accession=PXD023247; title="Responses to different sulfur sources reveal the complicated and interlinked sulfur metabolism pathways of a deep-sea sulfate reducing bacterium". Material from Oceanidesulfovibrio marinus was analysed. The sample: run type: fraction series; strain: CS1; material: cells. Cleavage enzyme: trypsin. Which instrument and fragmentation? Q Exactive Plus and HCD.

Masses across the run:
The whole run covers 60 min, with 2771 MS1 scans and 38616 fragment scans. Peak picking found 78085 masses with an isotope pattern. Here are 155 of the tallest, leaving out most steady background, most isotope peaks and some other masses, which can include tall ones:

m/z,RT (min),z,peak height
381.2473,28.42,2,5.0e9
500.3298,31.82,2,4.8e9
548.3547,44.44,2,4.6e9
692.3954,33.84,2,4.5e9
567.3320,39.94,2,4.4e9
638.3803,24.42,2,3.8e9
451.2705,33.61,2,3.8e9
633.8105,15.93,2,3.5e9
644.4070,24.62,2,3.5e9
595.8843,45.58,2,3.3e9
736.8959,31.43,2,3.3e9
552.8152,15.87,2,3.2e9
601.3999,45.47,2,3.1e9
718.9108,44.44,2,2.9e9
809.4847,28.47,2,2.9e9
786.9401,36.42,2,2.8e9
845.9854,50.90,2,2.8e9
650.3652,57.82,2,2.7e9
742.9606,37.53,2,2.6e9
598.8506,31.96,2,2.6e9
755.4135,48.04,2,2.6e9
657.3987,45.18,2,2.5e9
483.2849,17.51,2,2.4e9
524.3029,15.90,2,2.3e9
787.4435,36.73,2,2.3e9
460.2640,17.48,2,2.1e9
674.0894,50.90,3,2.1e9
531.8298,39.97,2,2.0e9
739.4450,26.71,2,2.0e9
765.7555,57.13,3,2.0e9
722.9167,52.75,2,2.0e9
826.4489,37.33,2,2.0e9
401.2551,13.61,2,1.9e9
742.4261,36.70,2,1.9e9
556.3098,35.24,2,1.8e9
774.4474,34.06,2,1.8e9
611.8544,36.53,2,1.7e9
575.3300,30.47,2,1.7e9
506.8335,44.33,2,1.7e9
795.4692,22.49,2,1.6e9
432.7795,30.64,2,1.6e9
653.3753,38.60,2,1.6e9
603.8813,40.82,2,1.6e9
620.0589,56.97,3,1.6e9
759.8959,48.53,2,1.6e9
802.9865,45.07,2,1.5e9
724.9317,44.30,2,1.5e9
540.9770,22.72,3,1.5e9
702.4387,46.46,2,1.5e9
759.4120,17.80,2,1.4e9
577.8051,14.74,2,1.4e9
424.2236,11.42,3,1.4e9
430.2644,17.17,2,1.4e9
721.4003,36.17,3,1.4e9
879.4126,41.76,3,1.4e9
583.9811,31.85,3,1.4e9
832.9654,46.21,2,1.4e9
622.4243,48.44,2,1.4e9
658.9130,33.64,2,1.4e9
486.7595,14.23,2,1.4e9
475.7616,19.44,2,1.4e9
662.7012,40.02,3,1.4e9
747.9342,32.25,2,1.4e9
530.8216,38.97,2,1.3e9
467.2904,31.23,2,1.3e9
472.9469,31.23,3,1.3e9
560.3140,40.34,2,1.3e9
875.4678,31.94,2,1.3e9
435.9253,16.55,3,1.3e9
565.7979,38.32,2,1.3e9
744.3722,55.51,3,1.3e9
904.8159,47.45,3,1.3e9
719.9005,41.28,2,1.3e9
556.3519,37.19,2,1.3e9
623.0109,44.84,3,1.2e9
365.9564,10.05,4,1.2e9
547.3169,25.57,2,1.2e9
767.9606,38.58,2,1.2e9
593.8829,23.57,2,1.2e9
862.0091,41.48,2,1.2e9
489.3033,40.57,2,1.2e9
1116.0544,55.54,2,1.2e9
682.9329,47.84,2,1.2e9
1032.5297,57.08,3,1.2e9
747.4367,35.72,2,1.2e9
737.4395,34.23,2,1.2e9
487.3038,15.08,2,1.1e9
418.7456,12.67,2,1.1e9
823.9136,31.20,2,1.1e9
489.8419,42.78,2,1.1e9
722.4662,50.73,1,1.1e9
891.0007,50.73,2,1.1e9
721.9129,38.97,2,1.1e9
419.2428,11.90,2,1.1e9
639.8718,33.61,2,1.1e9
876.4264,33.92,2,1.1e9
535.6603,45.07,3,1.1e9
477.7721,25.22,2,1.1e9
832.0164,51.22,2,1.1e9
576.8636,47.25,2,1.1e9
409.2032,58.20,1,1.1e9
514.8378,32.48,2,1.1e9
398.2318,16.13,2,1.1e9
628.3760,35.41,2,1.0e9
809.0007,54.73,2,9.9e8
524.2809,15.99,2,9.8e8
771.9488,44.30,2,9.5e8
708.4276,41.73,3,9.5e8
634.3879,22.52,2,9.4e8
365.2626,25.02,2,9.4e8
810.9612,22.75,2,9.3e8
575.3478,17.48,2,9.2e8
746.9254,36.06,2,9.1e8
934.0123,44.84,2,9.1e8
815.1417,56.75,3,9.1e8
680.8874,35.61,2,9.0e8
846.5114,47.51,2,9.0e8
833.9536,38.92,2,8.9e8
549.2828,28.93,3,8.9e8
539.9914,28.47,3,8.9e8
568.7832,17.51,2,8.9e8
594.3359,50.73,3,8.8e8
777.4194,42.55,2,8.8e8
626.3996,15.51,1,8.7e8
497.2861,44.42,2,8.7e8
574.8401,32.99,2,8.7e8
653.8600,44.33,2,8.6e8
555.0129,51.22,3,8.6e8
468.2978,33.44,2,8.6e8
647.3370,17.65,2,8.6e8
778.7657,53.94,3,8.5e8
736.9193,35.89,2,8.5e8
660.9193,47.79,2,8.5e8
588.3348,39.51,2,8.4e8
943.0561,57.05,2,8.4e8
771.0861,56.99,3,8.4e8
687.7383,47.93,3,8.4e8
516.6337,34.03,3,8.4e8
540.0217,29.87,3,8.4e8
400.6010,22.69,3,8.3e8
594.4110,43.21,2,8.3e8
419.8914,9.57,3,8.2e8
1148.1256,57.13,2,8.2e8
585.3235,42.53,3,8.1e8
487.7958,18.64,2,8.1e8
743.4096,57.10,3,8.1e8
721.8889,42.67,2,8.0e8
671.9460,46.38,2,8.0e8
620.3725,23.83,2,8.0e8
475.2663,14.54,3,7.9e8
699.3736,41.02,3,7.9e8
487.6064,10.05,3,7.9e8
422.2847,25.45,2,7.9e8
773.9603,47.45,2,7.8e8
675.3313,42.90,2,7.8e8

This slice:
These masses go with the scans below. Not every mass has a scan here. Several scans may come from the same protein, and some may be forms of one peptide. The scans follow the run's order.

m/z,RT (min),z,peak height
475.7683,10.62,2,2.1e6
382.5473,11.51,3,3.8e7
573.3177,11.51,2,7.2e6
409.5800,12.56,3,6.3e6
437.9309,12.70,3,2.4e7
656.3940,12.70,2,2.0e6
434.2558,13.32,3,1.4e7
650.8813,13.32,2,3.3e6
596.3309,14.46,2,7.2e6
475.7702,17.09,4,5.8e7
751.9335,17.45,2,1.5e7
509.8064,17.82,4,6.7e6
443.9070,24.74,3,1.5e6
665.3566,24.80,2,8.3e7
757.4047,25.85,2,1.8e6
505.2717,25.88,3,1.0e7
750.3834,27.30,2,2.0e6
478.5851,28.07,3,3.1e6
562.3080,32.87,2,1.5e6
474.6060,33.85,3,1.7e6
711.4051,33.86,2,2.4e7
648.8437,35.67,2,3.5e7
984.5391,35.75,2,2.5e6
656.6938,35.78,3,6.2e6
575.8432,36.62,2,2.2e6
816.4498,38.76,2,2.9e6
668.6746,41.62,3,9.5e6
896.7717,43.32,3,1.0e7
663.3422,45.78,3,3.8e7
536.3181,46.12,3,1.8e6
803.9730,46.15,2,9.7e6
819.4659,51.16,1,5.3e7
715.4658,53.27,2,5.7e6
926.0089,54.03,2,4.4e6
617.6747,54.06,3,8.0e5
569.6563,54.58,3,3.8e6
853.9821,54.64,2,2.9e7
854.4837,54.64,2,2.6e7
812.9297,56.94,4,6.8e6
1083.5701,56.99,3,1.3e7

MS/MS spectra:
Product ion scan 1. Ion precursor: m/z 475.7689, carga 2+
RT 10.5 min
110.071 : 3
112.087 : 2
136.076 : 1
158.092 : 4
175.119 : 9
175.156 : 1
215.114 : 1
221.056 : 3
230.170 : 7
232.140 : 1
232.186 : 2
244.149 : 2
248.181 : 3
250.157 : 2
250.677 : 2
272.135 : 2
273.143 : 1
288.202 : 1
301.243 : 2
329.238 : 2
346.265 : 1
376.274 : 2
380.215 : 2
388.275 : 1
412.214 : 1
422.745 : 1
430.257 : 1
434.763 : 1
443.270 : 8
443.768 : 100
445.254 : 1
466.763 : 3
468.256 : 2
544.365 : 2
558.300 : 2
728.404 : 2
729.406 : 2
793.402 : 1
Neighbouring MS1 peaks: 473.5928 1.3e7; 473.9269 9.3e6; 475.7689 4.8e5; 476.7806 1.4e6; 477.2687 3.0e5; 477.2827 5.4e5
Assigned peaks:
175.119  y1 +R
232.140  y2 +G
329.238  b1 +(+229.16)-V
158.092  y1-17
215.114  y2-17
272.135  y3-17
558.300  y6-64
301.243  a1
388.275  a2
443.768  parent-64(2+)
466.763  parent-18(2+)
112.087  immonium R-17
230.170  cleaved tag
Peptide candidates:
#1 (+229.16)-VSM(+15.99)VGGR (strong, 90%)

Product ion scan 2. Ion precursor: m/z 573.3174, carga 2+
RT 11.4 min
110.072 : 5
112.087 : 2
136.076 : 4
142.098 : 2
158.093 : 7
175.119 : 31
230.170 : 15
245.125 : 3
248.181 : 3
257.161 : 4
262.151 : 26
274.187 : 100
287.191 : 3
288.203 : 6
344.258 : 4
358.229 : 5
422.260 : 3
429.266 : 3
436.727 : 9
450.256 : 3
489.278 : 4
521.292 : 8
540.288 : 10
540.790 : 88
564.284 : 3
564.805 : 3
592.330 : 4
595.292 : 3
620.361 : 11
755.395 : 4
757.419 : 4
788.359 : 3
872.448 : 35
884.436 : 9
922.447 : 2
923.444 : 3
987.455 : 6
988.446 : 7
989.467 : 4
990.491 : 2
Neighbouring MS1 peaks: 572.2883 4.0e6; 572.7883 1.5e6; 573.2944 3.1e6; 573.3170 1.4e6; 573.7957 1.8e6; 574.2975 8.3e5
Assigned peaks:
175.119  y1 +R
274.187  y2 +V
287.191  b1 +(+229.16)-G
450.256  b2 +Y
521.292  b3 +A
620.361  b4 +V
757.419  b5 +H
872.448  b6 +D
436.727  b6(2+)
158.093  y1-17
257.161  y2-17
422.260  a2
564.805  parent-17(2+)
110.072  immonium H
112.087  immonium R-17
136.076  immonium Y
230.170  cleaved tag
Peptide candidates:
#1 (+229.16)-GYAVHDVR (very strong, 99%)
Likely also present: (+229.16)-QAYYESR [z=2] - y2 262.151, b2 429.266, b3 592.330, b4 755.395, y6 788.359, b5 884.436

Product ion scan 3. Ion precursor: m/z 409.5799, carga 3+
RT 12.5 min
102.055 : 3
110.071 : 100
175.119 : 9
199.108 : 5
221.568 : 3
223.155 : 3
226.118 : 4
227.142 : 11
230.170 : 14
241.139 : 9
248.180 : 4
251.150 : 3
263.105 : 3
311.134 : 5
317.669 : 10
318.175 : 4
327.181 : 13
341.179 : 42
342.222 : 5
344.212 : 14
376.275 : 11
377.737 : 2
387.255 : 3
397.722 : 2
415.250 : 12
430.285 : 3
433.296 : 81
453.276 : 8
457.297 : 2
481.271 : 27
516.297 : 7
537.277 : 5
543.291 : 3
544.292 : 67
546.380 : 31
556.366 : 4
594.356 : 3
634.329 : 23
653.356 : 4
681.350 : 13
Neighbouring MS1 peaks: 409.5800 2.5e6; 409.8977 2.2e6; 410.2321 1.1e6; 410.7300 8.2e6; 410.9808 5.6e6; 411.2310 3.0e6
Assigned peaks:
376.275  y1 +K(+229.16)
433.296  y2 +G
546.380  y3 +L
342.222  y4(2+) +H
344.212  b1 +(+229.16)-N
415.250  b2 +A
544.292  b3 +E
681.350  b4 +H
341.179  b4(2+)
397.722  b5(2+) +L
387.255  a2
516.297  a3
653.356  a4
223.155  HL-28 internal
251.150  HL internal
102.055  immonium E
110.071  immonium H
230.170  cleaved tag
Peptide candidates:
#1 (+229.16)-NAEHLGK(+229.16) (very strong, 99%)

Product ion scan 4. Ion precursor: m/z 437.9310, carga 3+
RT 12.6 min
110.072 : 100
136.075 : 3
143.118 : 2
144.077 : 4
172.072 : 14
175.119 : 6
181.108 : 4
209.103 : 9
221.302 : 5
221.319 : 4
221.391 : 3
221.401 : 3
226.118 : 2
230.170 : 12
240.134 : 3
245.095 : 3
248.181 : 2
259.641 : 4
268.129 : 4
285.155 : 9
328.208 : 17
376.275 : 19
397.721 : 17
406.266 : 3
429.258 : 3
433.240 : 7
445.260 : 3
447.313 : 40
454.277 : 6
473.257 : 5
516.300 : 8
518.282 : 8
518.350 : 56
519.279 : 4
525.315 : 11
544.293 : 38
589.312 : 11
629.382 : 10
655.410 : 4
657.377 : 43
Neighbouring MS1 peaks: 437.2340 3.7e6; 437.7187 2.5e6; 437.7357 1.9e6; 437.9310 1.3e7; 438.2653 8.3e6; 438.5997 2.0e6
Assigned peaks:
376.275  y1 +K(+229.16)
447.313  y2 +A
518.350  y3 +A
655.410  y4 +H
328.208  y4(2+)
473.257  b3 +(+229.16)-EGG
544.293  b4 +A
657.377  b5 +I
397.721  b6(2+) +H
433.240  b7(2+) +A
445.260  a3
516.300  a4
629.382  a5
181.108  HA-28 internal
209.103  HA internal
110.072  immonium H
230.170  cleaved tag
Peptide candidates:
#1 (+229.16)-EGGAIHAAK(+229.16) (very strong, 99%)

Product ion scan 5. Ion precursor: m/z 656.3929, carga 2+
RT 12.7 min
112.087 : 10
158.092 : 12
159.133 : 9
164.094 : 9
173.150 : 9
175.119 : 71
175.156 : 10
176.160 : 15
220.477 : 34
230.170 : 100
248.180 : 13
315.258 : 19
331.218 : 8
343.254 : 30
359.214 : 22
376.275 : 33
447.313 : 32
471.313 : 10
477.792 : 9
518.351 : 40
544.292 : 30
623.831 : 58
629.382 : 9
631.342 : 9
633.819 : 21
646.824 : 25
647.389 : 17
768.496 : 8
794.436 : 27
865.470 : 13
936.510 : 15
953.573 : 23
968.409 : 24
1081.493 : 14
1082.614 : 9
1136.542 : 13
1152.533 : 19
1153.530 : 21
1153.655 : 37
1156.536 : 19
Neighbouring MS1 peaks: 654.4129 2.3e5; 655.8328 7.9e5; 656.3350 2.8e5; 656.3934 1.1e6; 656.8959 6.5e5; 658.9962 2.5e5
The same neutral mass as scan 4, in a different charge state and at about the same time. Recurring here: scan 4's b4, y1, y2 and y3.
Assigned peaks:
376.275  y1 +K(+229.16)
447.313  y2 +A
518.351  y3 +A
768.496  y5 +IH
953.573  y8 +GGA
359.214  b1 +(+229.16)-E
544.292  b4 +GGA
794.436  b6 +IH
865.470  b7 +A
936.510  b8 +A
331.218  a1
647.389  parent-18(2+)
230.170  cleaved tag
Peptide candidates:
#1 (+229.16)-EGGAIHAAK(+229.16) (very strong, 99%)

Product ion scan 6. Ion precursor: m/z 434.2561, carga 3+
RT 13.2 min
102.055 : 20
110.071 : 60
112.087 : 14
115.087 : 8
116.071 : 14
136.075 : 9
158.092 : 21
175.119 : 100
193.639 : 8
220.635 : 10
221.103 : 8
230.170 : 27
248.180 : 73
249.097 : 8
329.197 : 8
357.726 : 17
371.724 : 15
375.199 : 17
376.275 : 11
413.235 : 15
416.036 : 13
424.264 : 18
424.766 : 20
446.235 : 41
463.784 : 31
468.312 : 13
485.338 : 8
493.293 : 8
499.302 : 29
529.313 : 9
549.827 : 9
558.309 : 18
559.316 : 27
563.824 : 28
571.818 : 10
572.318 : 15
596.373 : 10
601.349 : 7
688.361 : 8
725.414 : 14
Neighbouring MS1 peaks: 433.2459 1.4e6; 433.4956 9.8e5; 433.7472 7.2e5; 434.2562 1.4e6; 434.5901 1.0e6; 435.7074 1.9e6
Assigned peaks:
175.119  y1 +R
375.199  y3 +AE
446.235  y4 +A
559.316  y5 +L
688.361  y6 +E
193.639  b1(2+) +(+229.16)-R
485.338  b2 +V
371.724  b4(2+) +QE
463.784  b6(2+) +LA
499.302  b7(2+) +A
563.824  b8(2+) +E
158.092  y1-17
468.312  b2-17
596.373  b3-17
725.414  b4-17
102.055  immonium E
112.087  immonium R-17
230.170  cleaved tag
Peptide candidates:
#1 (+229.16)-RVQELAAER (very strong, 99%)

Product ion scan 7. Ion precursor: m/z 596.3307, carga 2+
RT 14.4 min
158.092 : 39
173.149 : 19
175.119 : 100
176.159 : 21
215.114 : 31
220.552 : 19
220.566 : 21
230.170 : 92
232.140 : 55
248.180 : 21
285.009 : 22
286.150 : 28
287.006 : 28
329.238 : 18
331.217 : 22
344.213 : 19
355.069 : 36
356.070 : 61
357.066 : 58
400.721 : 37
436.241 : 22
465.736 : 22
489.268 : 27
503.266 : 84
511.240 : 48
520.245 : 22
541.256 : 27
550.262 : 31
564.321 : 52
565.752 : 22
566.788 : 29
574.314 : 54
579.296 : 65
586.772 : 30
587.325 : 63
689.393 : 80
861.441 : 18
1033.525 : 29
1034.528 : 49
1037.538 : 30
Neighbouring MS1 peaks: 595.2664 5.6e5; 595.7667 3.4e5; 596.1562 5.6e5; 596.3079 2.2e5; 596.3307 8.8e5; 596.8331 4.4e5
Assigned peaks:
175.119  y1 +R
232.140  y2 +G
689.393  y7
861.441  y9 +GD
331.217  b1 +(+229.16)-T
503.266  b3 +GD
158.092  y1-17
215.114  y2-17
286.150  y3-17
587.325  parent-18(2+)
230.170  cleaved tag
Peptide candidates:
#1 (+229.16)-TGDTLTAAGR (strong, 90%)

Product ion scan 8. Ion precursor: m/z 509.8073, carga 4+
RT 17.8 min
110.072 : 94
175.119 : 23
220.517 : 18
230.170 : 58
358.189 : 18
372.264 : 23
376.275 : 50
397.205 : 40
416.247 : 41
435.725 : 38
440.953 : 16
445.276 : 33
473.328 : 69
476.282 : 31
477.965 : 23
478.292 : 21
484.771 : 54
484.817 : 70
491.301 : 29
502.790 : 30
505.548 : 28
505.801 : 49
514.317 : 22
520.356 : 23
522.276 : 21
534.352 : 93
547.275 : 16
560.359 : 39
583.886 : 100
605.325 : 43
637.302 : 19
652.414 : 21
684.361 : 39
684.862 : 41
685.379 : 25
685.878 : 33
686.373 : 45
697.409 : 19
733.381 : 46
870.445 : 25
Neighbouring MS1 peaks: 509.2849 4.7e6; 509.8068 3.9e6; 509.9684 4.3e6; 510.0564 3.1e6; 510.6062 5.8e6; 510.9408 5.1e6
Assigned peaks:
175.119  y1 +R
476.282  y4 +TVT
605.325  y5 +E
733.381  y6 +Q
870.445  y7 +H
435.725  y7(2+)
372.264  b3(2+) +(+229.16)-VGK(+229.16)
484.817  b5(2+) +PQ
534.352  b6(2+) +V
583.886  b7(2+) +V
652.414  b8(2+) +H
477.965  b9(3+) +Q
358.189  y6-18(2+)
505.548  parent-17(4+)
110.072  immonium H
230.170  cleaved tag
505.801  parent-17(4+) iso1
Peptide candidates:
#1 (+229.16)-VGK(+229.16)PQVVHQETVTR (very strong, 99%)

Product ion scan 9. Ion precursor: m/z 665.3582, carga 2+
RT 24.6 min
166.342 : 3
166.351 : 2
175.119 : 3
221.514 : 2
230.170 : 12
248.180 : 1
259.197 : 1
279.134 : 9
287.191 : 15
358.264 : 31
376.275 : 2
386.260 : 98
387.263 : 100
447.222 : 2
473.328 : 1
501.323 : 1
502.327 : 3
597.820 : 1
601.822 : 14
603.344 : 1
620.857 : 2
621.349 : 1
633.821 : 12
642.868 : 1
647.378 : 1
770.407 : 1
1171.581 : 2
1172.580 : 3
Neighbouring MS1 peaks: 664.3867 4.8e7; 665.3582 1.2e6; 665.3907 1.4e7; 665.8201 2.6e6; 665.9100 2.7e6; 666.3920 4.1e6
Assigned peaks:
376.275  y1 +K(+229.16)
770.407  y4 +AC(+57.02)Y
287.191  b1 +(+229.16)-G
447.222  b2 +C(+57.02)
358.264  y1-18
259.197  a1
230.170  cleaved tag
Peptide candidates:
#1 (+229.16)-GC(+57.02)IAC(+57.02)YK(+229.16) (strong, 90%)

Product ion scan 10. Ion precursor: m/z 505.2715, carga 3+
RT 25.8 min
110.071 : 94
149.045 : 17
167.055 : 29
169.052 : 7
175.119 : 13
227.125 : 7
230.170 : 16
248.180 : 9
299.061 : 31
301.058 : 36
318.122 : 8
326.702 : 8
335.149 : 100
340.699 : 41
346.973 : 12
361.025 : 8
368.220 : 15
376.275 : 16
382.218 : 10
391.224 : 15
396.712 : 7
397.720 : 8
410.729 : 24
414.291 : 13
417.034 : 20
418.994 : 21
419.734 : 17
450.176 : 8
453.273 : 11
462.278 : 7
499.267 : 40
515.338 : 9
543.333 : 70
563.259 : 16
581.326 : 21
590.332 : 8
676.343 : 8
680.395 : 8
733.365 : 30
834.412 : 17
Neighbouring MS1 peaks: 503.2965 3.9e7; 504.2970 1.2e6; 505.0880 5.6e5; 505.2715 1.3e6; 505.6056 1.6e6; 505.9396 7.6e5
Assigned peaks:
175.119  y1 +R
335.149  y2 +C(+57.02)
450.176  y3 +D
563.259  y4 +L
676.343  y5 +L
733.365  y6 +G
834.412  y7 +T
414.291  b2 +(+229.16)-LA
543.333  b3 +E
680.395  b4 +H
340.699  b4(2+)
391.224  b5(2+) +T
419.734  b6(2+) +G
590.332  b9(2+) +LLD
318.122  y2-17
382.218  b5-18(2+)
410.729  b6-18(2+)
581.326  b9-18(2+)
515.338  a3
499.267  parent-18(3+)
110.071  immonium H
230.170  cleaved tag
Peptide candidates:
#1 (+229.16)-LAEHTGLLDC(+57.02)R (very strong, 99%)

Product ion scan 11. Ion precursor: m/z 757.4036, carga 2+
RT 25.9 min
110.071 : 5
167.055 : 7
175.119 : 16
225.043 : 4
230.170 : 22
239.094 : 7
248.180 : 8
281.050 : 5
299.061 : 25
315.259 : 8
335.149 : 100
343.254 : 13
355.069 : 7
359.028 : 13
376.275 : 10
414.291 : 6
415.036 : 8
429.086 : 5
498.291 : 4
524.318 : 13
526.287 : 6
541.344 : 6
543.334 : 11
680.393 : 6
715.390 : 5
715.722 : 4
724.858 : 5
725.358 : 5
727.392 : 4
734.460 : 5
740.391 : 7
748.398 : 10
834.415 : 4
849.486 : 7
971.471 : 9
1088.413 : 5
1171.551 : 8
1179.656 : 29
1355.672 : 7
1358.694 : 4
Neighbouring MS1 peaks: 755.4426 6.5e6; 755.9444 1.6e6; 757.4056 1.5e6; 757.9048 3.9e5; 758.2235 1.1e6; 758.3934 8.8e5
Same neutral mass as scan 10, in a different charge state and at about the same time. The peaks in common include that scan's b2, b3, b4, y1, y2 and y7.
Assigned peaks:
175.119  y1 +R
335.149  y2 +C(+57.02)
834.415  y7
971.471  y8 +H
1171.551  y10 +AE
343.254  b1 +(+229.16)-L
414.291  b2 +A
543.334  b3 +E
680.393  b4 +H
1179.656  b9
315.259  a1
748.398  parent-18(2+)
110.071  immonium H
230.170  cleaved tag
Peptide candidates:
#1 (+229.16)-LAEHTGLLDC(+57.02)R (very strong, 99%)

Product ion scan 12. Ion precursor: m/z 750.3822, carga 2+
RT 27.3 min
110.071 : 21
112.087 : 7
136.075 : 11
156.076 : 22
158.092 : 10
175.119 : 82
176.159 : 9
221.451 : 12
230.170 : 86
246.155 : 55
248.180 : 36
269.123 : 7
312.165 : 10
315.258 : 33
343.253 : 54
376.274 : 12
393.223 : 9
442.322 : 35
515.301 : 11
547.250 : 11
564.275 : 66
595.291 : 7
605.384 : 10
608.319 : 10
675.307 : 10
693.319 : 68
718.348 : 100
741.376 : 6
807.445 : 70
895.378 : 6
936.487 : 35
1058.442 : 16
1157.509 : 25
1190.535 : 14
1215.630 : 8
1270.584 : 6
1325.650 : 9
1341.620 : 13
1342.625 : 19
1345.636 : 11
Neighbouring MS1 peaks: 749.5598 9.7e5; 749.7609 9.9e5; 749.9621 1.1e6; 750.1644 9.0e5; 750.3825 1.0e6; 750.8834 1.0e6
Assigned peaks:
175.119  y1 +R
564.275  y4 +PYE
693.319  y5 +E
895.378  y7 +SD
1058.442  y8 +Y
1157.509  y9 +V
343.253  b1 +(+229.16)-I
442.322  b2 +V
605.384  b3 +Y
807.445  b5 +SD
936.487  b6 +E
1325.650  b9 +PYE
158.092  y1-17
547.250  y4-17
675.307  y5-18
315.258  a1
741.376  parent-18(2+)
112.087  immonium R-17
136.075  immonium Y
230.170  cleaved tag
Peptide candidates:
#1 (+229.16)-IVYSDEPYER (very strong, 99%)

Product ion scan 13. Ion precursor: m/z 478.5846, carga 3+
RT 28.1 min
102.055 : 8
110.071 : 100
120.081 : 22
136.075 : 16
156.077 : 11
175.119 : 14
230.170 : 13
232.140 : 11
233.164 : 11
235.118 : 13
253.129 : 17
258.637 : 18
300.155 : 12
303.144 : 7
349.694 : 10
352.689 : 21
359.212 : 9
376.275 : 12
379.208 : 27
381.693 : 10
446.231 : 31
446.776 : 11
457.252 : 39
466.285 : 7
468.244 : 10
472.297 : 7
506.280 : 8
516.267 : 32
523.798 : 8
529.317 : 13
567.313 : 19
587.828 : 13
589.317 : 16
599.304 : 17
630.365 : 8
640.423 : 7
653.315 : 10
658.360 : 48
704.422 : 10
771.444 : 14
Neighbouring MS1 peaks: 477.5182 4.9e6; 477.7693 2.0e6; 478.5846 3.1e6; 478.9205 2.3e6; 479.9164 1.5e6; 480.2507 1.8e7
Assigned peaks:
175.119  y1 +R
232.140  y2 +G
379.208  y3 +F
516.267  y4 +H
258.637  y4(2+)
359.212  b1 +(+229.16)-E
472.297  b2 +L
529.317  b3 +G
658.360  b4 +E
771.444  b5 +I
599.304  y5-64
630.365  a4
457.252  parent-64(3+)
300.155  LGE internal
102.055  immonium E
110.071  immonium H
120.081  immonium F
230.170  cleaved tag
Peptide candidates:
#1 (+229.16)-ELGEIM(+15.99)HFGR (very strong, 99%)

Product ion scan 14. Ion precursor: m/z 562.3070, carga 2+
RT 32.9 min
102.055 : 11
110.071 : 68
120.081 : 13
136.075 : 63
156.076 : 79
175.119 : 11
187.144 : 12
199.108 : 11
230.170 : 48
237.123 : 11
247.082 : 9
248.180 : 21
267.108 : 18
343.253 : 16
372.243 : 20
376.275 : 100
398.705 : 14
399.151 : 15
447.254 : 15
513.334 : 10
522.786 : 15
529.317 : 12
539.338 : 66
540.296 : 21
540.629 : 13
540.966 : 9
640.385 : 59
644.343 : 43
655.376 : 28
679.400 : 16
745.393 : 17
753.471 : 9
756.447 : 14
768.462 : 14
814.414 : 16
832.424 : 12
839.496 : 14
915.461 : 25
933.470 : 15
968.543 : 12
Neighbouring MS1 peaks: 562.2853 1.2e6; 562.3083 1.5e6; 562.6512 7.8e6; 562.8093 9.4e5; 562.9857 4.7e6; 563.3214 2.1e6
Assigned peaks:
156.076  y1 +H
372.243  b2 +(+229.16)-AA
655.376  b4 +PW
768.462  b5 +L
839.496  b6 +A
968.543  b7 +E
267.108  y2-18
102.055  immonium E
110.071  immonium H
230.170  cleaved tag
Peptide candidates:
#1 (+229.16)-AAPWLAEH (very strong, 99%)

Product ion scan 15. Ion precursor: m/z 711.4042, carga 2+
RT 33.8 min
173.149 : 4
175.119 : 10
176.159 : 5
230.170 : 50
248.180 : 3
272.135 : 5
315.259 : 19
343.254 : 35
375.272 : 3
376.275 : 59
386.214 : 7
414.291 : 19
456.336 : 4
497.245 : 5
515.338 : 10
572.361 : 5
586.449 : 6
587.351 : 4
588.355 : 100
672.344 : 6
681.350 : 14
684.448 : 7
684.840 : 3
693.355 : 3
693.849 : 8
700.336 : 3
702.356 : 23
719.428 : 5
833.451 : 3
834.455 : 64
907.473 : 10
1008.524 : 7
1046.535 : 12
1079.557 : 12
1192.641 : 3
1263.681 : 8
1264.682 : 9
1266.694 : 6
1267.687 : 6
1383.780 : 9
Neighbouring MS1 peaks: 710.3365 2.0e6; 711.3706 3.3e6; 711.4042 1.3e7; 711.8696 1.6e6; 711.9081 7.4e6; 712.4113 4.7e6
Assigned peaks:
376.275  y1 +K(+229.16)
588.355  y3 +PD
907.473  y6 +GFD
1008.524  y7 +T
1079.557  y8 +A
343.254  b1 +(+229.16)-I
414.291  b2 +A
515.338  b3 +T
572.361  b4 +G
719.428  b5 +F
834.455  b6 +D
1046.535  b8 +PD
315.259  a1
230.170  cleaved tag
Peptide candidates:
#1 (+229.16)-IATGFDPDK(+229.16) (very strong, 99%)

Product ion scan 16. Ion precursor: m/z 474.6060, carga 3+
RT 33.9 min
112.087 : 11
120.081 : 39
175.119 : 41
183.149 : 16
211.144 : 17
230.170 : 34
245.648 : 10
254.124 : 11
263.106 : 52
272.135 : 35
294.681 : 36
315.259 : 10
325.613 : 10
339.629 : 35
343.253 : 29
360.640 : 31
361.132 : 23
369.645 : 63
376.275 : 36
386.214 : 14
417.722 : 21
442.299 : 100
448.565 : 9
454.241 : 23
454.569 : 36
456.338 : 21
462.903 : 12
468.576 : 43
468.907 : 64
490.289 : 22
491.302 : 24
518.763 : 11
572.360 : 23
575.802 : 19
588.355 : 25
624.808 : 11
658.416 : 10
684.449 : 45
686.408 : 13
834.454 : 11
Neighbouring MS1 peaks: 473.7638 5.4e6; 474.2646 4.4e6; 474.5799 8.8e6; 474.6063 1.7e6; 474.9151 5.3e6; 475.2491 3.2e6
Same neutral mass as scan 15, in a different charge state and at about the same time. The peaks in common include that scan's b1, b4, b6, y1 and y3.
Assigned peaks:
376.275  y1 +K(+229.16)
491.302  y2 +D
588.355  y3 +P
294.681  y3(2+)
454.241  y6(2+) +GFD
343.253  b1 +(+229.16)-I
572.360  b4 +ATG
834.454  b6 +FD
315.259  a1
120.081  immonium F
230.170  cleaved tag
Peptide candidates:
#1 (+229.16)-IATGFDPDK(+229.16) (very strong, 99%)

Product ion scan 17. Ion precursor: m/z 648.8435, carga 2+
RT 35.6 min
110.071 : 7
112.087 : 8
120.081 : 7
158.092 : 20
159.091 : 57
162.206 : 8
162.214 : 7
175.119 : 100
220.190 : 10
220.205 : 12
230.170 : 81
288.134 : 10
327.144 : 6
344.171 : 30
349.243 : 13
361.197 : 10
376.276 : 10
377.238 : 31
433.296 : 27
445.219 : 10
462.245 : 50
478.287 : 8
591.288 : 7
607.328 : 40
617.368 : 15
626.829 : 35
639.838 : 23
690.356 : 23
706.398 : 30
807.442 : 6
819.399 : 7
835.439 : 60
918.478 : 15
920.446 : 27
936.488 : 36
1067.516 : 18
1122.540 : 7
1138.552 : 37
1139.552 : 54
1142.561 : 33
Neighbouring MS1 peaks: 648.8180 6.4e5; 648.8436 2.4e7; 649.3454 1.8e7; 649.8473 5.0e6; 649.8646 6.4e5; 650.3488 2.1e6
Assigned peaks:
175.119  y1 +R
361.197  y2 +W
462.245  y3 +T
591.288  y4 +E
690.356  y5 +V
819.399  y6 +E
920.446  y7 +T
377.238  b1 +(+229.16)-F
478.287  b2 +T
607.328  b3 +E
706.398  b4 +V
835.439  b5 +E
936.488  b6 +T
158.092  y1-17
344.171  y2-17
445.219  y3-17
918.478  b6-18
349.243  a1
807.442  a5
639.838  parent-18(2+)
288.134  TW internal
112.087  immonium R-17
120.081  immonium F
159.091  immonium W
230.170  cleaved tag
Peptide candidates:
#1 (+229.16)-FTEVETWR (very strong, 99%)

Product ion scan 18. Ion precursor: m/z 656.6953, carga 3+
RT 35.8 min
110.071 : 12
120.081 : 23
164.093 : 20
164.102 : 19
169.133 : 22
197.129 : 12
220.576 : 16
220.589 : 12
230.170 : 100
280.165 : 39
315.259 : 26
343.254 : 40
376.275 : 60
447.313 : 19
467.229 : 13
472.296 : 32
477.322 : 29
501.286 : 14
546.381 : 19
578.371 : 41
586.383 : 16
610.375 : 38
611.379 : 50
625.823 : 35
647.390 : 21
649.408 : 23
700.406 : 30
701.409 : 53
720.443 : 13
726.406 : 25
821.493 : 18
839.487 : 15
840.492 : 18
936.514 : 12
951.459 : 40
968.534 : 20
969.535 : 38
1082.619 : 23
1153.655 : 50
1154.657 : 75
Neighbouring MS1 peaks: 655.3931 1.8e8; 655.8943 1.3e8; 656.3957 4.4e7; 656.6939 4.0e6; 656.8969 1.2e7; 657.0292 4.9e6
Assigned peaks:
376.275  y1 +K(+229.16)
477.322  y2 +T
578.371  y3 +T
649.408  y4 +A
720.443  y5 +A
821.493  y6 +T
951.459  b7
120.081  immonium F
230.170  cleaved tag
Peptide candidates:
#1 (+229.16)-SVFDDGTPVTAATTK(+229.16) (very strong, 99%)

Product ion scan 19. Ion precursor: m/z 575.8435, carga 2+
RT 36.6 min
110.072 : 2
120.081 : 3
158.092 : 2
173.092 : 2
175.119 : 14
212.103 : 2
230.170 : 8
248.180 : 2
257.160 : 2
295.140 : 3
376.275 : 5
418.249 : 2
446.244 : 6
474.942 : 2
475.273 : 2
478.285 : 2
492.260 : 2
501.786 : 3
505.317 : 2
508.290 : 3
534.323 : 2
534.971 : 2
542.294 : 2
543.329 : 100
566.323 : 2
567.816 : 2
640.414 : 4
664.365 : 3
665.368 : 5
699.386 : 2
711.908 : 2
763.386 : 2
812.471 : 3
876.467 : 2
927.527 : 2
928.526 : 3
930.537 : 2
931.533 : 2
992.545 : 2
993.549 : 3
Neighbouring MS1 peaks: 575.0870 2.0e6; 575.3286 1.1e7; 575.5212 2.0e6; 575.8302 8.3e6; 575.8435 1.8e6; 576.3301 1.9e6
Assigned peaks:
175.119  y1 +R
158.092  y1-17
120.081  immonium F
230.170  cleaved tag
Peptide candidates:
#1 (+229.16)-AGLSISFAR (weak, 60%)

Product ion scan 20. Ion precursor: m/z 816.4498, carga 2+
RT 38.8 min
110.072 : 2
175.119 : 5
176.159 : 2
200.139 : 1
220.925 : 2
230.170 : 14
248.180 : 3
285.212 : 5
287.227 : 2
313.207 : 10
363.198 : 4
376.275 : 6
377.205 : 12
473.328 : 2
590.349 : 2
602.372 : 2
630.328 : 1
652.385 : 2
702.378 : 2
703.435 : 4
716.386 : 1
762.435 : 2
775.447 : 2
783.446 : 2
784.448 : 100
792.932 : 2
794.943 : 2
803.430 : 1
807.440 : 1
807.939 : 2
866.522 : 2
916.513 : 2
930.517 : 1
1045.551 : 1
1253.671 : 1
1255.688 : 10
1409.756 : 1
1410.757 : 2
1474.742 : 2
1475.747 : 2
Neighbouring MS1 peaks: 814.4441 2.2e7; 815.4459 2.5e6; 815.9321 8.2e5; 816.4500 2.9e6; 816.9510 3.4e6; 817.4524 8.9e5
Assigned peaks:
175.119  y1 +R
363.198  y3 +ST
702.378  y6 +PLE
803.430  y7 +T
916.513  y8 +L
1045.551  y9 +E
1255.688  y11 +PI
377.205  b1 +(+229.16)-M(+15.99)
716.386  b4 +PIE
930.517  b6 +LT
652.385  b4-64
866.522  b6-64
784.448  parent-64(2+)
807.440  parent-18(2+)
807.939  parent-17(2+)
230.170  cleaved tag
Peptide candidates:
#1 (+229.16)-M(+15.99)PIELTPLESTR (very strong, 99%)

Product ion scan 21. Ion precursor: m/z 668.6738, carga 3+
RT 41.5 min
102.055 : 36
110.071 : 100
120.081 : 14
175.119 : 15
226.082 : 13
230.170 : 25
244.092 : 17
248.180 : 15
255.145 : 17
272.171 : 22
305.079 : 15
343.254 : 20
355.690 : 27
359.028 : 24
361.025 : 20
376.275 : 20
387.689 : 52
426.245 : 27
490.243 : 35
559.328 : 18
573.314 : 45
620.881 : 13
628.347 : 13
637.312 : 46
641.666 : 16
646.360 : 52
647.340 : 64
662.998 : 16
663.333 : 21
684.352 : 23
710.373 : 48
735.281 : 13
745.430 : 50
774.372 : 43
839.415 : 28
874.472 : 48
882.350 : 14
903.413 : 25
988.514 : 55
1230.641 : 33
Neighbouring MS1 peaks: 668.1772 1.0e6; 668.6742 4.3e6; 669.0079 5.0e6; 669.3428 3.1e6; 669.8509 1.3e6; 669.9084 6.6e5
Assigned peaks:
175.119  y1 +R
272.171  y2 +P
490.243  y4 +AM(+15.99)
637.312  y5 +F
774.372  y6 +H
387.689  y6(2+)
903.413  y7 +E
343.254  b1 +(+229.16)-L
559.328  b3 +SE
646.360  b4 +S
745.430  b5 +V
874.472  b6 +E
988.514  b7 +N
1230.641  b9 +LE
684.352  b10(2+) +H
255.145  y2-17
426.245  y4-64
573.314  y5-64
710.373  y6-64
355.690  y6-64(2+)
839.415  y7-64
628.347  b4-18
647.340  parent-64(3+)
662.998  parent-17(3+)
226.082  EN-18 internal
244.092  EN internal
102.055  immonium E
110.071  immonium H
120.081  immonium F
230.170  cleaved tag
663.333  parent-17(3+) iso1
Peptide candidates:
#1 (+229.16)-LSESVENLEHFAM(+15.99)PR (very strong, 99%)

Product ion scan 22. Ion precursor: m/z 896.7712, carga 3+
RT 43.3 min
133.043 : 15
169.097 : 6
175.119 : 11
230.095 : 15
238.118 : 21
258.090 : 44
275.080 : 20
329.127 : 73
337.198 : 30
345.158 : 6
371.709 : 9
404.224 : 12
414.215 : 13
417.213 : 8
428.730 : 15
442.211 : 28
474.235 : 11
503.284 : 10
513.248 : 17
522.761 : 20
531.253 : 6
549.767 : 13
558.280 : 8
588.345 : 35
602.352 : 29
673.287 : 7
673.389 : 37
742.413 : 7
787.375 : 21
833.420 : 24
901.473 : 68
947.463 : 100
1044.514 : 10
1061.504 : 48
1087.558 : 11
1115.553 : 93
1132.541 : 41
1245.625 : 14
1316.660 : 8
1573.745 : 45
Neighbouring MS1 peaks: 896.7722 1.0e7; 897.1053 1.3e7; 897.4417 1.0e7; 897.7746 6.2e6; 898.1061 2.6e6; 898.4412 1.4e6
Assigned peaks:
175.119  y1 +R
404.224  y3 +TQ
588.345  y5 +AL
901.473  y8 +PTD
1061.504  y9 +C(+57.02)
531.253  y9(2+)
1132.541  y10 +A
1245.625  y11 +L
1316.660  y12 +A
1573.745  y14 +PC(+57.02)
787.375  y14(2+)
503.284  b2 +(+229.16)-LC(+57.02)
602.352  b3 +V
673.389  b4 +A
833.420  b5 +C(+57.02)
947.463  b6 +N
1044.514  b7 +P
1115.553  b8 +A
1087.558  a8
169.097  PA internal
230.095  PC(+57.02)-28 internal
258.090  PC(+57.02) internal
275.080  C(+57.02)N internal
329.127  APC(+57.02) internal
345.158  C(+57.02)AL internal
442.211  PC(+57.02)AL internal
513.248  PC(+57.02)ALA internal
133.043  immonium C(cam)
Peptide candidates:
#1 (+229.16)-LC(+57.02)VAC(+57.02)NPAPC(+57.02)ALAC(+57.02)PTDALTQR (very strong, 99%)

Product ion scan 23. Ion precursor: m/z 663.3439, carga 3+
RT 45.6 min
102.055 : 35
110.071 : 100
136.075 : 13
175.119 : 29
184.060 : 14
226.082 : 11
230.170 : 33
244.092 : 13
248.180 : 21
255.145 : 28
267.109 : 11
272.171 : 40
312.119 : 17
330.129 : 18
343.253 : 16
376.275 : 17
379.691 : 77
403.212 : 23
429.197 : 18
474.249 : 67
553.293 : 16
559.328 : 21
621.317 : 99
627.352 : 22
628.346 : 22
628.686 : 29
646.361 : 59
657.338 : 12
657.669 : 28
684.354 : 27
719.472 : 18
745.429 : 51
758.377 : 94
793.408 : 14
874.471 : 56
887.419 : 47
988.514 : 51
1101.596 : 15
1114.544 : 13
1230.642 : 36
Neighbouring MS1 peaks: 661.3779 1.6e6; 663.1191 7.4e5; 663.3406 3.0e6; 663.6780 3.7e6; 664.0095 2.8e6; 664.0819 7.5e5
Relative to scan 21, the neutral mass is about 15.99 Da lighter. The peaks in common include that scan's b4, b5, b6, b7, b9, b10(2+), y1 and y2. Moved by the same mass, divided by the ion's charge: that scan's y4 to 474.249, y5 to 621.317, y6 to 758.377, y6(2+) to 379.691, y7 to 887.419.
Assigned peaks:
175.119  y1 +R
272.171  y2 +P
403.212  y3 +M
474.249  y4 +A
621.317  y5 +F
758.377  y6 +H
379.691  y6(2+)
887.419  y7 +E
1114.544  y9 +NL
343.253  b1 +(+229.16)-L
559.328  b3 +SE
646.361  b4 +S
745.429  b5 +V
874.471  b6 +E
988.514  b7 +N
1101.596  b8 +L
1230.642  b9 +E
684.354  b10(2+) +H
793.408  b12(2+) +FA
255.145  y2-17
628.346  b4-18
657.338  parent-18(3+)
657.669  parent-17(3+)
226.082  EN-18 internal
244.092  EN internal
267.109  EH internal
102.055  immonium E
110.071  immonium H
230.170  cleaved tag
Peptide candidates:
#1 (+229.16)-LSESVENLEHFAMPR (very strong, 99%)

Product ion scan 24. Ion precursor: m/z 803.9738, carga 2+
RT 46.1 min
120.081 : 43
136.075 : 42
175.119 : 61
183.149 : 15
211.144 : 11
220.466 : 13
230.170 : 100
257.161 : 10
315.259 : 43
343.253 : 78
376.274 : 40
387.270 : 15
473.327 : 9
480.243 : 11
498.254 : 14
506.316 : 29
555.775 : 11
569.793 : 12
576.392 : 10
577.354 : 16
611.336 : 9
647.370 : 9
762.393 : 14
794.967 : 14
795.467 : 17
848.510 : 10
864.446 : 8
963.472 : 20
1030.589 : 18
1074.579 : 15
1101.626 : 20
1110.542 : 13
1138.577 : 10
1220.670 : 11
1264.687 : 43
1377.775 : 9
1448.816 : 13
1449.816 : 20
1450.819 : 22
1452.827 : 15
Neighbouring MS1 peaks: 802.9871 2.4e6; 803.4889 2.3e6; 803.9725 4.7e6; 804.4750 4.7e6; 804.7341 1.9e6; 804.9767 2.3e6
Assigned peaks:
175.119  y1 +R
387.270  y3 +IV
1030.589  y10
1101.626  y11 +A
1264.687  y12 +Y
343.253  b1 +(+229.16)-I
506.316  b2 +Y
577.354  b3 +A
848.510  b6 +GTL
1220.670  b10
257.161  y2-17
315.259  a1
794.967  parent-18(2+)
136.075  immonium Y
230.170  cleaved tag
795.467  parent-18(2+) iso1
Peptide candidates:
#1 (+229.16)-IYAGTLSVGEIVR (very strong, 99%)

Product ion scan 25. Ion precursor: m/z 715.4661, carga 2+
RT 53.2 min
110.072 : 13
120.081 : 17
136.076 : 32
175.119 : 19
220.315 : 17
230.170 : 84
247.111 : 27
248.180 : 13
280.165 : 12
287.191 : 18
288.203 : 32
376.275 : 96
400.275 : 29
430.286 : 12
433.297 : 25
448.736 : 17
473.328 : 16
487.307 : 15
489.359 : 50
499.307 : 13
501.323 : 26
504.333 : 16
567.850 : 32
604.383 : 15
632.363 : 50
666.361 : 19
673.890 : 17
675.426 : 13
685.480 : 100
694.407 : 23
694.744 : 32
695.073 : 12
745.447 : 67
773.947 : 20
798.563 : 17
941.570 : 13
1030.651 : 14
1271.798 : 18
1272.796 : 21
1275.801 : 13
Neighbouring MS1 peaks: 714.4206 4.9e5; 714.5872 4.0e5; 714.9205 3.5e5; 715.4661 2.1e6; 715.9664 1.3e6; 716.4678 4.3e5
Assigned peaks:
376.275  y1 +K(+229.16)
489.359  y2 +L
685.480  y4 +PV
798.563  y5 +L
1030.651  y7 +TM
287.191  b1 +(+229.16)-G
400.275  b2 +L
501.323  b3 +T
632.363  b4 +M
745.447  b5 +L
941.570  b7 +PV
473.328  a3
230.170  cleaved tag
Peptide candidates:
#1 (+229.16)-GLTMLPVLK(+229.16) (very strong, 99%)

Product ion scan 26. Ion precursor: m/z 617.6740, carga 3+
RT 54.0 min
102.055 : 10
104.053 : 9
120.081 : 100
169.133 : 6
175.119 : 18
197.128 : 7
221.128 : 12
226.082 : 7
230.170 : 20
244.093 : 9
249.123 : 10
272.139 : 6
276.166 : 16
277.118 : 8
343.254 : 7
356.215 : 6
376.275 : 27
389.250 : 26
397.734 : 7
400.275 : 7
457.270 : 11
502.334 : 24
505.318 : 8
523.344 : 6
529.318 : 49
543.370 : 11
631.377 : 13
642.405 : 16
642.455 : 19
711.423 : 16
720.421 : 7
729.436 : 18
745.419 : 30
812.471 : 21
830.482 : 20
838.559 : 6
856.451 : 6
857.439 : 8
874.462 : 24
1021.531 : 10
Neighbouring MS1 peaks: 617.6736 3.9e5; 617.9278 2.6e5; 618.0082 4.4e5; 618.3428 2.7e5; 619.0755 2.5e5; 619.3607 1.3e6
Assigned peaks:
175.119  y1 +R
276.166  y2 +T
389.250  y3 +L
502.334  y4 +I
631.377  y5 +E
745.419  y6 +N
874.462  y7 +E
1021.531  y8 +F
343.254  b1 +(+229.16)-L
400.275  b2 +G
529.318  b3 +E
642.405  b4 +L
729.436  b5 +S
830.482  b6 +T
856.451  y7-18
857.439  y7-17
711.423  b5-18
812.471  b6-18
221.128  TF-28 internal
226.082  EN-18 internal
244.093  EN internal
249.123  TF internal
277.118  FE internal
356.215  EIL internal
102.055  immonium E
120.081  immonium F
230.170  cleaved tag
Peptide candidates:
#1 (+229.16)-LGELSTFENEILTR (very strong, 99%)

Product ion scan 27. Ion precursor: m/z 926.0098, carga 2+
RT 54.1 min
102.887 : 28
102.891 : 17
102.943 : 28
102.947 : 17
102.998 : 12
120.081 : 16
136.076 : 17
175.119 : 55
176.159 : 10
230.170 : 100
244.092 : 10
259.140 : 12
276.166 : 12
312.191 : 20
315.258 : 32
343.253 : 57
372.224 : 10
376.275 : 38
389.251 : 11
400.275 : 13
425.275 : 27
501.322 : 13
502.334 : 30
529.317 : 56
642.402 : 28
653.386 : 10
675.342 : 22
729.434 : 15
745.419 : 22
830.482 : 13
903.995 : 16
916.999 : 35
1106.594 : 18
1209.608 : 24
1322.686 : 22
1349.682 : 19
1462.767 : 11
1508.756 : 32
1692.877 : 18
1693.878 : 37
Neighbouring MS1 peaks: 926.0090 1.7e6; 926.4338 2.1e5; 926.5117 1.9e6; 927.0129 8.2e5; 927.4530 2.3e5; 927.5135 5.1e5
Same neutral mass as scan 26, in a different charge state and at about the same time. Shared peaks include scan 26's b4, b5, b6, y1, y2, y3, y4 and y6.
Assigned peaks:
175.119  y1 +R
276.166  y2 +T
389.251  y3 +L
502.334  y4 +I
745.419  y6 +NE
1209.608  y10
1322.686  y11 +L
1508.756  y13 +GE
343.253  b1 +(+229.16)-L
400.275  b2 +G
529.317  b3 +E
642.402  b4 +L
729.434  b5 +S
830.482  b6 +T
1106.594  b8 +FE
1349.682  b10 +NE
1462.767  b11 +I
259.140  y2-17
372.224  y3-17
315.258  a1
501.322  a3
916.999  parent-18(2+)
244.092  EN internal
120.081  immonium F
230.170  cleaved tag
Peptide candidates:
#1 (+229.16)-LGELSTFENEILTR (very strong, 99%)

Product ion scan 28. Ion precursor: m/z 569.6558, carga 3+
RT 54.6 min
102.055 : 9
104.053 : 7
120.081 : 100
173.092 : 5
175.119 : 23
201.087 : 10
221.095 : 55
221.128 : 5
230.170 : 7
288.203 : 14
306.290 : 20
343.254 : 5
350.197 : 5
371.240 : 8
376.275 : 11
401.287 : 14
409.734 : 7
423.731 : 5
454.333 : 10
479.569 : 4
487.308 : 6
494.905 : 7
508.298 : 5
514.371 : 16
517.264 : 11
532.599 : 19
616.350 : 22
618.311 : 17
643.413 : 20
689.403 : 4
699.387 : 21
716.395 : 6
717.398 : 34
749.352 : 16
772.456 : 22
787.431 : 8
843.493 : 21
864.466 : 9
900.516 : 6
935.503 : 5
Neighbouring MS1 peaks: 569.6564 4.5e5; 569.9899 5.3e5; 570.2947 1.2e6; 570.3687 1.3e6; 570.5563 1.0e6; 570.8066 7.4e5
Assigned peaks:
175.119  y1 +R
288.203  y2 +L
401.287  y3 +L
514.371  y4 +L
643.413  y5 +E
772.456  y6 +E
843.493  y7 +A
343.254  b1 +(+229.16)-I
487.308  b3 +SG
616.350  b4 +E
717.398  b5 +T
864.466  b6 +F
935.503  b7 +A
699.387  b5-18
689.403  a5
173.092  AE-28 internal
201.087  AE internal
102.055  immonium E
120.081  immonium F
230.170  cleaved tag
Peptide candidates:
#1 (+229.16)-ISGETFAEELLLR (very strong, 99%)

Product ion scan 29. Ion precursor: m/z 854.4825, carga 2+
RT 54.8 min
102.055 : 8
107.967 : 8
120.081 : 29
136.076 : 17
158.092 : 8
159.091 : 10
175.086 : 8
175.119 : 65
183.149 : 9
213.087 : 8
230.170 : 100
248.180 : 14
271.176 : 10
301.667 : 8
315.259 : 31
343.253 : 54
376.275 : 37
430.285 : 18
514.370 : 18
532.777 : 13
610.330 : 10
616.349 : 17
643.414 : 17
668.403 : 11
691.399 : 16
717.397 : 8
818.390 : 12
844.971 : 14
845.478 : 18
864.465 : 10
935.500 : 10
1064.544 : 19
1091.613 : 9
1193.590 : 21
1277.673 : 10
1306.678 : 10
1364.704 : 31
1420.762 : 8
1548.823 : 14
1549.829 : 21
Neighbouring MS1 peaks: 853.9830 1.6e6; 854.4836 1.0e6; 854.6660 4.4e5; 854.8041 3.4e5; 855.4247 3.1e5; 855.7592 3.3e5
Assigned peaks:
175.119  y1 +R
514.370  y4 +LLL
643.414  y5 +E
1091.613  y9
1277.673  y11 +GE
1364.704  y12 +S
343.253  b1 +(+229.16)-I
430.285  b2 +S
616.349  b4 +GE
717.397  b5 +T
864.465  b6 +F
935.500  b7 +A
1064.544  b8 +E
1193.590  b9 +E
1306.678  b10 +L
158.092  y1-17
271.176  y2-17
315.259  a1
844.971  parent-18(2+)
102.055  immonium E
120.081  immonium F
230.170  cleaved tag
845.478  parent-18(2+) iso1
Peptide candidates:
#1 (+229.16)-ISGETFAEELLLR picked at isotope +1 (very strong, 99%)

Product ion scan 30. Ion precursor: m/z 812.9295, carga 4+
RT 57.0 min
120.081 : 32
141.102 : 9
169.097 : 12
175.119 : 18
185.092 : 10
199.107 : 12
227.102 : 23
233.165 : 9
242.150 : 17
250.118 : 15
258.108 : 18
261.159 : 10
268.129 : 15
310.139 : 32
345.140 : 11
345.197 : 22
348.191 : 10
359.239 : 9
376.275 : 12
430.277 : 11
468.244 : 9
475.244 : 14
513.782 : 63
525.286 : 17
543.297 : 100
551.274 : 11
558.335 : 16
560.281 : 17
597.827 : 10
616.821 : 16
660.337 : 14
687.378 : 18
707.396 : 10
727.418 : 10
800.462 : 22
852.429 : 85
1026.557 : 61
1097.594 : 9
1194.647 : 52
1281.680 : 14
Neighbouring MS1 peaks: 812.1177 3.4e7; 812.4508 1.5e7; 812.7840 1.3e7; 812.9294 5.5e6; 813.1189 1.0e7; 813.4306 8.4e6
Assigned peaks:
175.119  y1 +R
359.239  y3 +AL
430.277  y4 +A
558.335  y5 +Q
687.378  y6 +E
800.462  y7 +L
1026.557  y9 +PE
513.782  y9(2+)
1097.594  y10 +A
1194.647  y11 +P
597.827  y11(2+)
1281.680  y12 +S
345.197  b1 +(+229.16)-D
543.297  b3 +PT
852.429  b6 +PPD
525.286  b3-18
141.102  PA-28 internal
169.097  PA internal
185.092  PS internal
199.107  PT internal
227.102  PE internal
233.165  LF-28 internal
242.150  LQ internal
258.108  QE internal
261.159  LF internal
310.139  PPD internal
345.140  QES internal
348.191  SLF internal
120.081  immonium F
Peptide candidates:
#1 (+229.16)-DPTPPDPSTISLFLQESPAPELEQAALR (strong, 90%)

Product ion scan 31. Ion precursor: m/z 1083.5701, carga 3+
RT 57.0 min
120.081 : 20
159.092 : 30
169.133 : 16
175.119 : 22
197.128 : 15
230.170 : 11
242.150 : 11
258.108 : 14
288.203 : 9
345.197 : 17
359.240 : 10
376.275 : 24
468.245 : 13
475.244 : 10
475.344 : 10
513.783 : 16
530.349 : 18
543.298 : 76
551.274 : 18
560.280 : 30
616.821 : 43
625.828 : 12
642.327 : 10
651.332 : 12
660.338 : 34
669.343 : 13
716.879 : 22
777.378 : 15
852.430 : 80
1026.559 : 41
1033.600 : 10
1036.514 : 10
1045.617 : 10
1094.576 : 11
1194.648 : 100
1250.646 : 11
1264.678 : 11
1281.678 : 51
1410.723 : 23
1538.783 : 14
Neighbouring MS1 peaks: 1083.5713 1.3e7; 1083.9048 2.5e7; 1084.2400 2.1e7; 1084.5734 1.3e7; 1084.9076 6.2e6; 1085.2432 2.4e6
The same neutral mass as scan 30, at another charge and at about the same time. The peaks in common include that scan's b3, b6, y1, y3, y9, y9(2+), y11 and y12.
Assigned peaks:
175.119  y1 +R
288.203  y2 +L
359.240  y3 +A
1026.559  y9
513.783  y9(2+)
1194.648  y11 +PA
1281.678  y12 +S
1410.723  y13 +E
1538.783  y14 +Q
345.197  b1 +(+229.16)-D
543.298  b3 +PT
852.430  b6 +PPD
1036.514  b8 +PS
1250.646  b10 +TI
242.150  LQ internal
258.108  QE internal
120.081  immonium F
230.170  cleaved tag
Peptide candidates:
#1 (+229.16)-DPTPPDPSTISLFLQESPAPELEQAALR (strong, 90%)

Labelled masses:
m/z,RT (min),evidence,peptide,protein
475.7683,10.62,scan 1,(+229.16)-VSM(+15.99)VGGR,fusA
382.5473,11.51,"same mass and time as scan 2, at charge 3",(+229.16)-GYAVHDVR,fusA
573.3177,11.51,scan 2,(+229.16)-GYAVHDVR,fusA
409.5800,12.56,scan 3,(+229.16)-NAEHLGK(+229.16),Flavodoxin family protein (A0A6P1ZI48)
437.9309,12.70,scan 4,(+229.16)-EGGAIHAAK(+229.16),pepA
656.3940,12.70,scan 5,(+229.16)-EGGAIHAAK(+229.16),pepA
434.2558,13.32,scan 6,(+229.16)-RVQELAAER,GTP-binding protein HSR1 (A0A6P1ZGG6)
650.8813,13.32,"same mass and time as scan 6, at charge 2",(+229.16)-RVQELAAER,GTP-binding protein HSR1 (A0A6P1ZGG6)
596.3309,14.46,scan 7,(+229.16)-TGDTLTAAGR,fusA
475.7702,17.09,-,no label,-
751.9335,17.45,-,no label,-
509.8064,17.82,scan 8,(+229.16)-VGK(+229.16)PQVVHQETVTR,fusA
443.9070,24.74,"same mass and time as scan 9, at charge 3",(+229.16)-GC(+57.02)IAC(+57.02)YK(+229.16),Flavodoxin family protein (A0A6P1ZI48)
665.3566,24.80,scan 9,(+229.16)-GC(+57.02)IAC(+57.02)YK(+229.16),Flavodoxin family protein (A0A6P1ZI48)
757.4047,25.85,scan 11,(+229.16)-LAEHTGLLDC(+57.02)R,pepA
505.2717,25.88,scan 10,(+229.16)-LAEHTGLLDC(+57.02)R,pepA
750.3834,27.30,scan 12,(+229.16)-IVYSDEPYER,GTP-binding protein HSR1 (A0A6P1ZGG6)
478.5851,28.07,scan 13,(+229.16)-ELGEIM(+15.99)HFGR,fusA
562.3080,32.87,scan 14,(+229.16)-AAPWLAEH,pepA
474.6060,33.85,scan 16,(+229.16)-IATGFDPDK(+229.16),Aldehyde ferredoxin oxidoreductase (A0ABX6NGH0)
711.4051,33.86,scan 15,(+229.16)-IATGFDPDK(+229.16),Aldehyde ferredoxin oxidoreductase (A0ABX6NGH0)
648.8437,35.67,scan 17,(+229.16)-FTEVETWR,Aldehyde ferredoxin oxidoreductase (A0ABX6NGH0)
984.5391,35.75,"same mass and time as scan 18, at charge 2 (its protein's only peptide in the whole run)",(+229.16)-SVFDDGTPVTAATTK(+229.16),Methyltransferase domain-containing protein (A0ABX6NC21) (rests on one peptide)
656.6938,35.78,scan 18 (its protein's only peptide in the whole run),(+229.16)-SVFDDGTPVTAATTK(+229.16),Methyltransferase domain-containing protein (A0ABX6NC21) (rests on one peptide)
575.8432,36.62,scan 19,(+229.16)-AGLSISFAR (uncertain),"fusA, if the peptide is right"
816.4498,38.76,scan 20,(+229.16)-M(+15.99)PIELTPLESTR,pepA
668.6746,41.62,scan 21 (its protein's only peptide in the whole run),(+229.16)-LSESVENLEHFAM(+15.99)PR,HTH gntR-type domain-containing protein (A0A6P1ZIK3) (rests on one peptide)
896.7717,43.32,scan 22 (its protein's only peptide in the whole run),(+229.16)-LC(+57.02)VAC(+57.02)NPAPC(+57.02)ALAC(+57.02)PTDALTQR,(Fe-S)-binding protein (A0A6P1ZIH3) (rests on one peptide)
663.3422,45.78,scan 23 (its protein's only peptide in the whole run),(+229.16)-LSESVENLEHFAMPR,HTH gntR-type domain-containing protein (A0A6P1ZIK3) (rests on one peptide)
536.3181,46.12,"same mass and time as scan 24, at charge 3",(+229.16)-IYAGTLSVGEIVR,fusA
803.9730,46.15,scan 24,(+229.16)-IYAGTLSVGEIVR,fusA
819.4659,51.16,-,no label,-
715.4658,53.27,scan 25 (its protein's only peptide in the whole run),(+229.16)-GLTMLPVLK(+229.16),Alanine racemase N-terminal domain-containing protein (A0A6P1ZMD6) (rests on one peptide)
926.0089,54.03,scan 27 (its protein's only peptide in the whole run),(+229.16)-LGELSTFENEILTR,Sensory/regulatory protein RpfC (A0A6P1ZLR0) (rests on one peptide)
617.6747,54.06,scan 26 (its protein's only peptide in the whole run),(+229.16)-LGELSTFENEILTR,Sensory/regulatory protein RpfC (A0A6P1ZLR0) (rests on one peptide)
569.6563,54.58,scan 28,(+229.16)-ISGETFAEELLLR,Aldehyde ferredoxin oxidoreductase (A0ABX6NGH0)
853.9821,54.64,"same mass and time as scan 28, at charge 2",(+229.16)-ISGETFAEELLLR,Aldehyde ferredoxin oxidoreductase (A0ABX6NGH0)
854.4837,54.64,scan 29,(+229.16)-ISGETFAEELLLR picked at isotope +1,Aldehyde ferredoxin oxidoreductase (A0ABX6NGH0)
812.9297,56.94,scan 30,(+229.16)-DPTPPDPSTISLFLQESPAPELEQAALR,pepA
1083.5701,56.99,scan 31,(+229.16)-DPTPPDPSTISLFLQESPAPELEQAALR,pepA

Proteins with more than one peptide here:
- Scans 1, 2, 7, 8, 13 and 24: 6 peptides of Elongation factor G (fusA, A0A6P1ZMF2). These scans cover residues 319-325, 332-344, 387-396, 477-490, 501-510 and 558-565 of its 683 residues. Scan 19 may belong here too.
- Scans 3 and 9: 2 peptides of Flavodoxin family protein (DQK91_06290, A0A6P1ZI48). These scans cover residues 46-52 and 174-180 of its 203 residues.
- Scans 4, 5, 10, 11, 14, 20, 30 and 31: 5 peptides of Probable cytosol aminopeptidase (pepA, A0ABX6NJZ2). These scans cover residues 1-12, 52-66, 178-205 and 471-479 of its 530 residues.
- Scans 6 and 12: 2 peptides of GTP-binding protein HSR1 (DQK91_11945, A0A6P1ZGG6). These scans cover residues 102-111 and 209-217 of its 595 residues.
- Scans 15, 16, 17, 28 and 29: 3 peptides of Aldehyde ferredoxin oxidoreductase (E8L03_10410, A0ABX6NGH0). These scans cover residues 273-285, 536-544 and 551-558 of its 583 residues.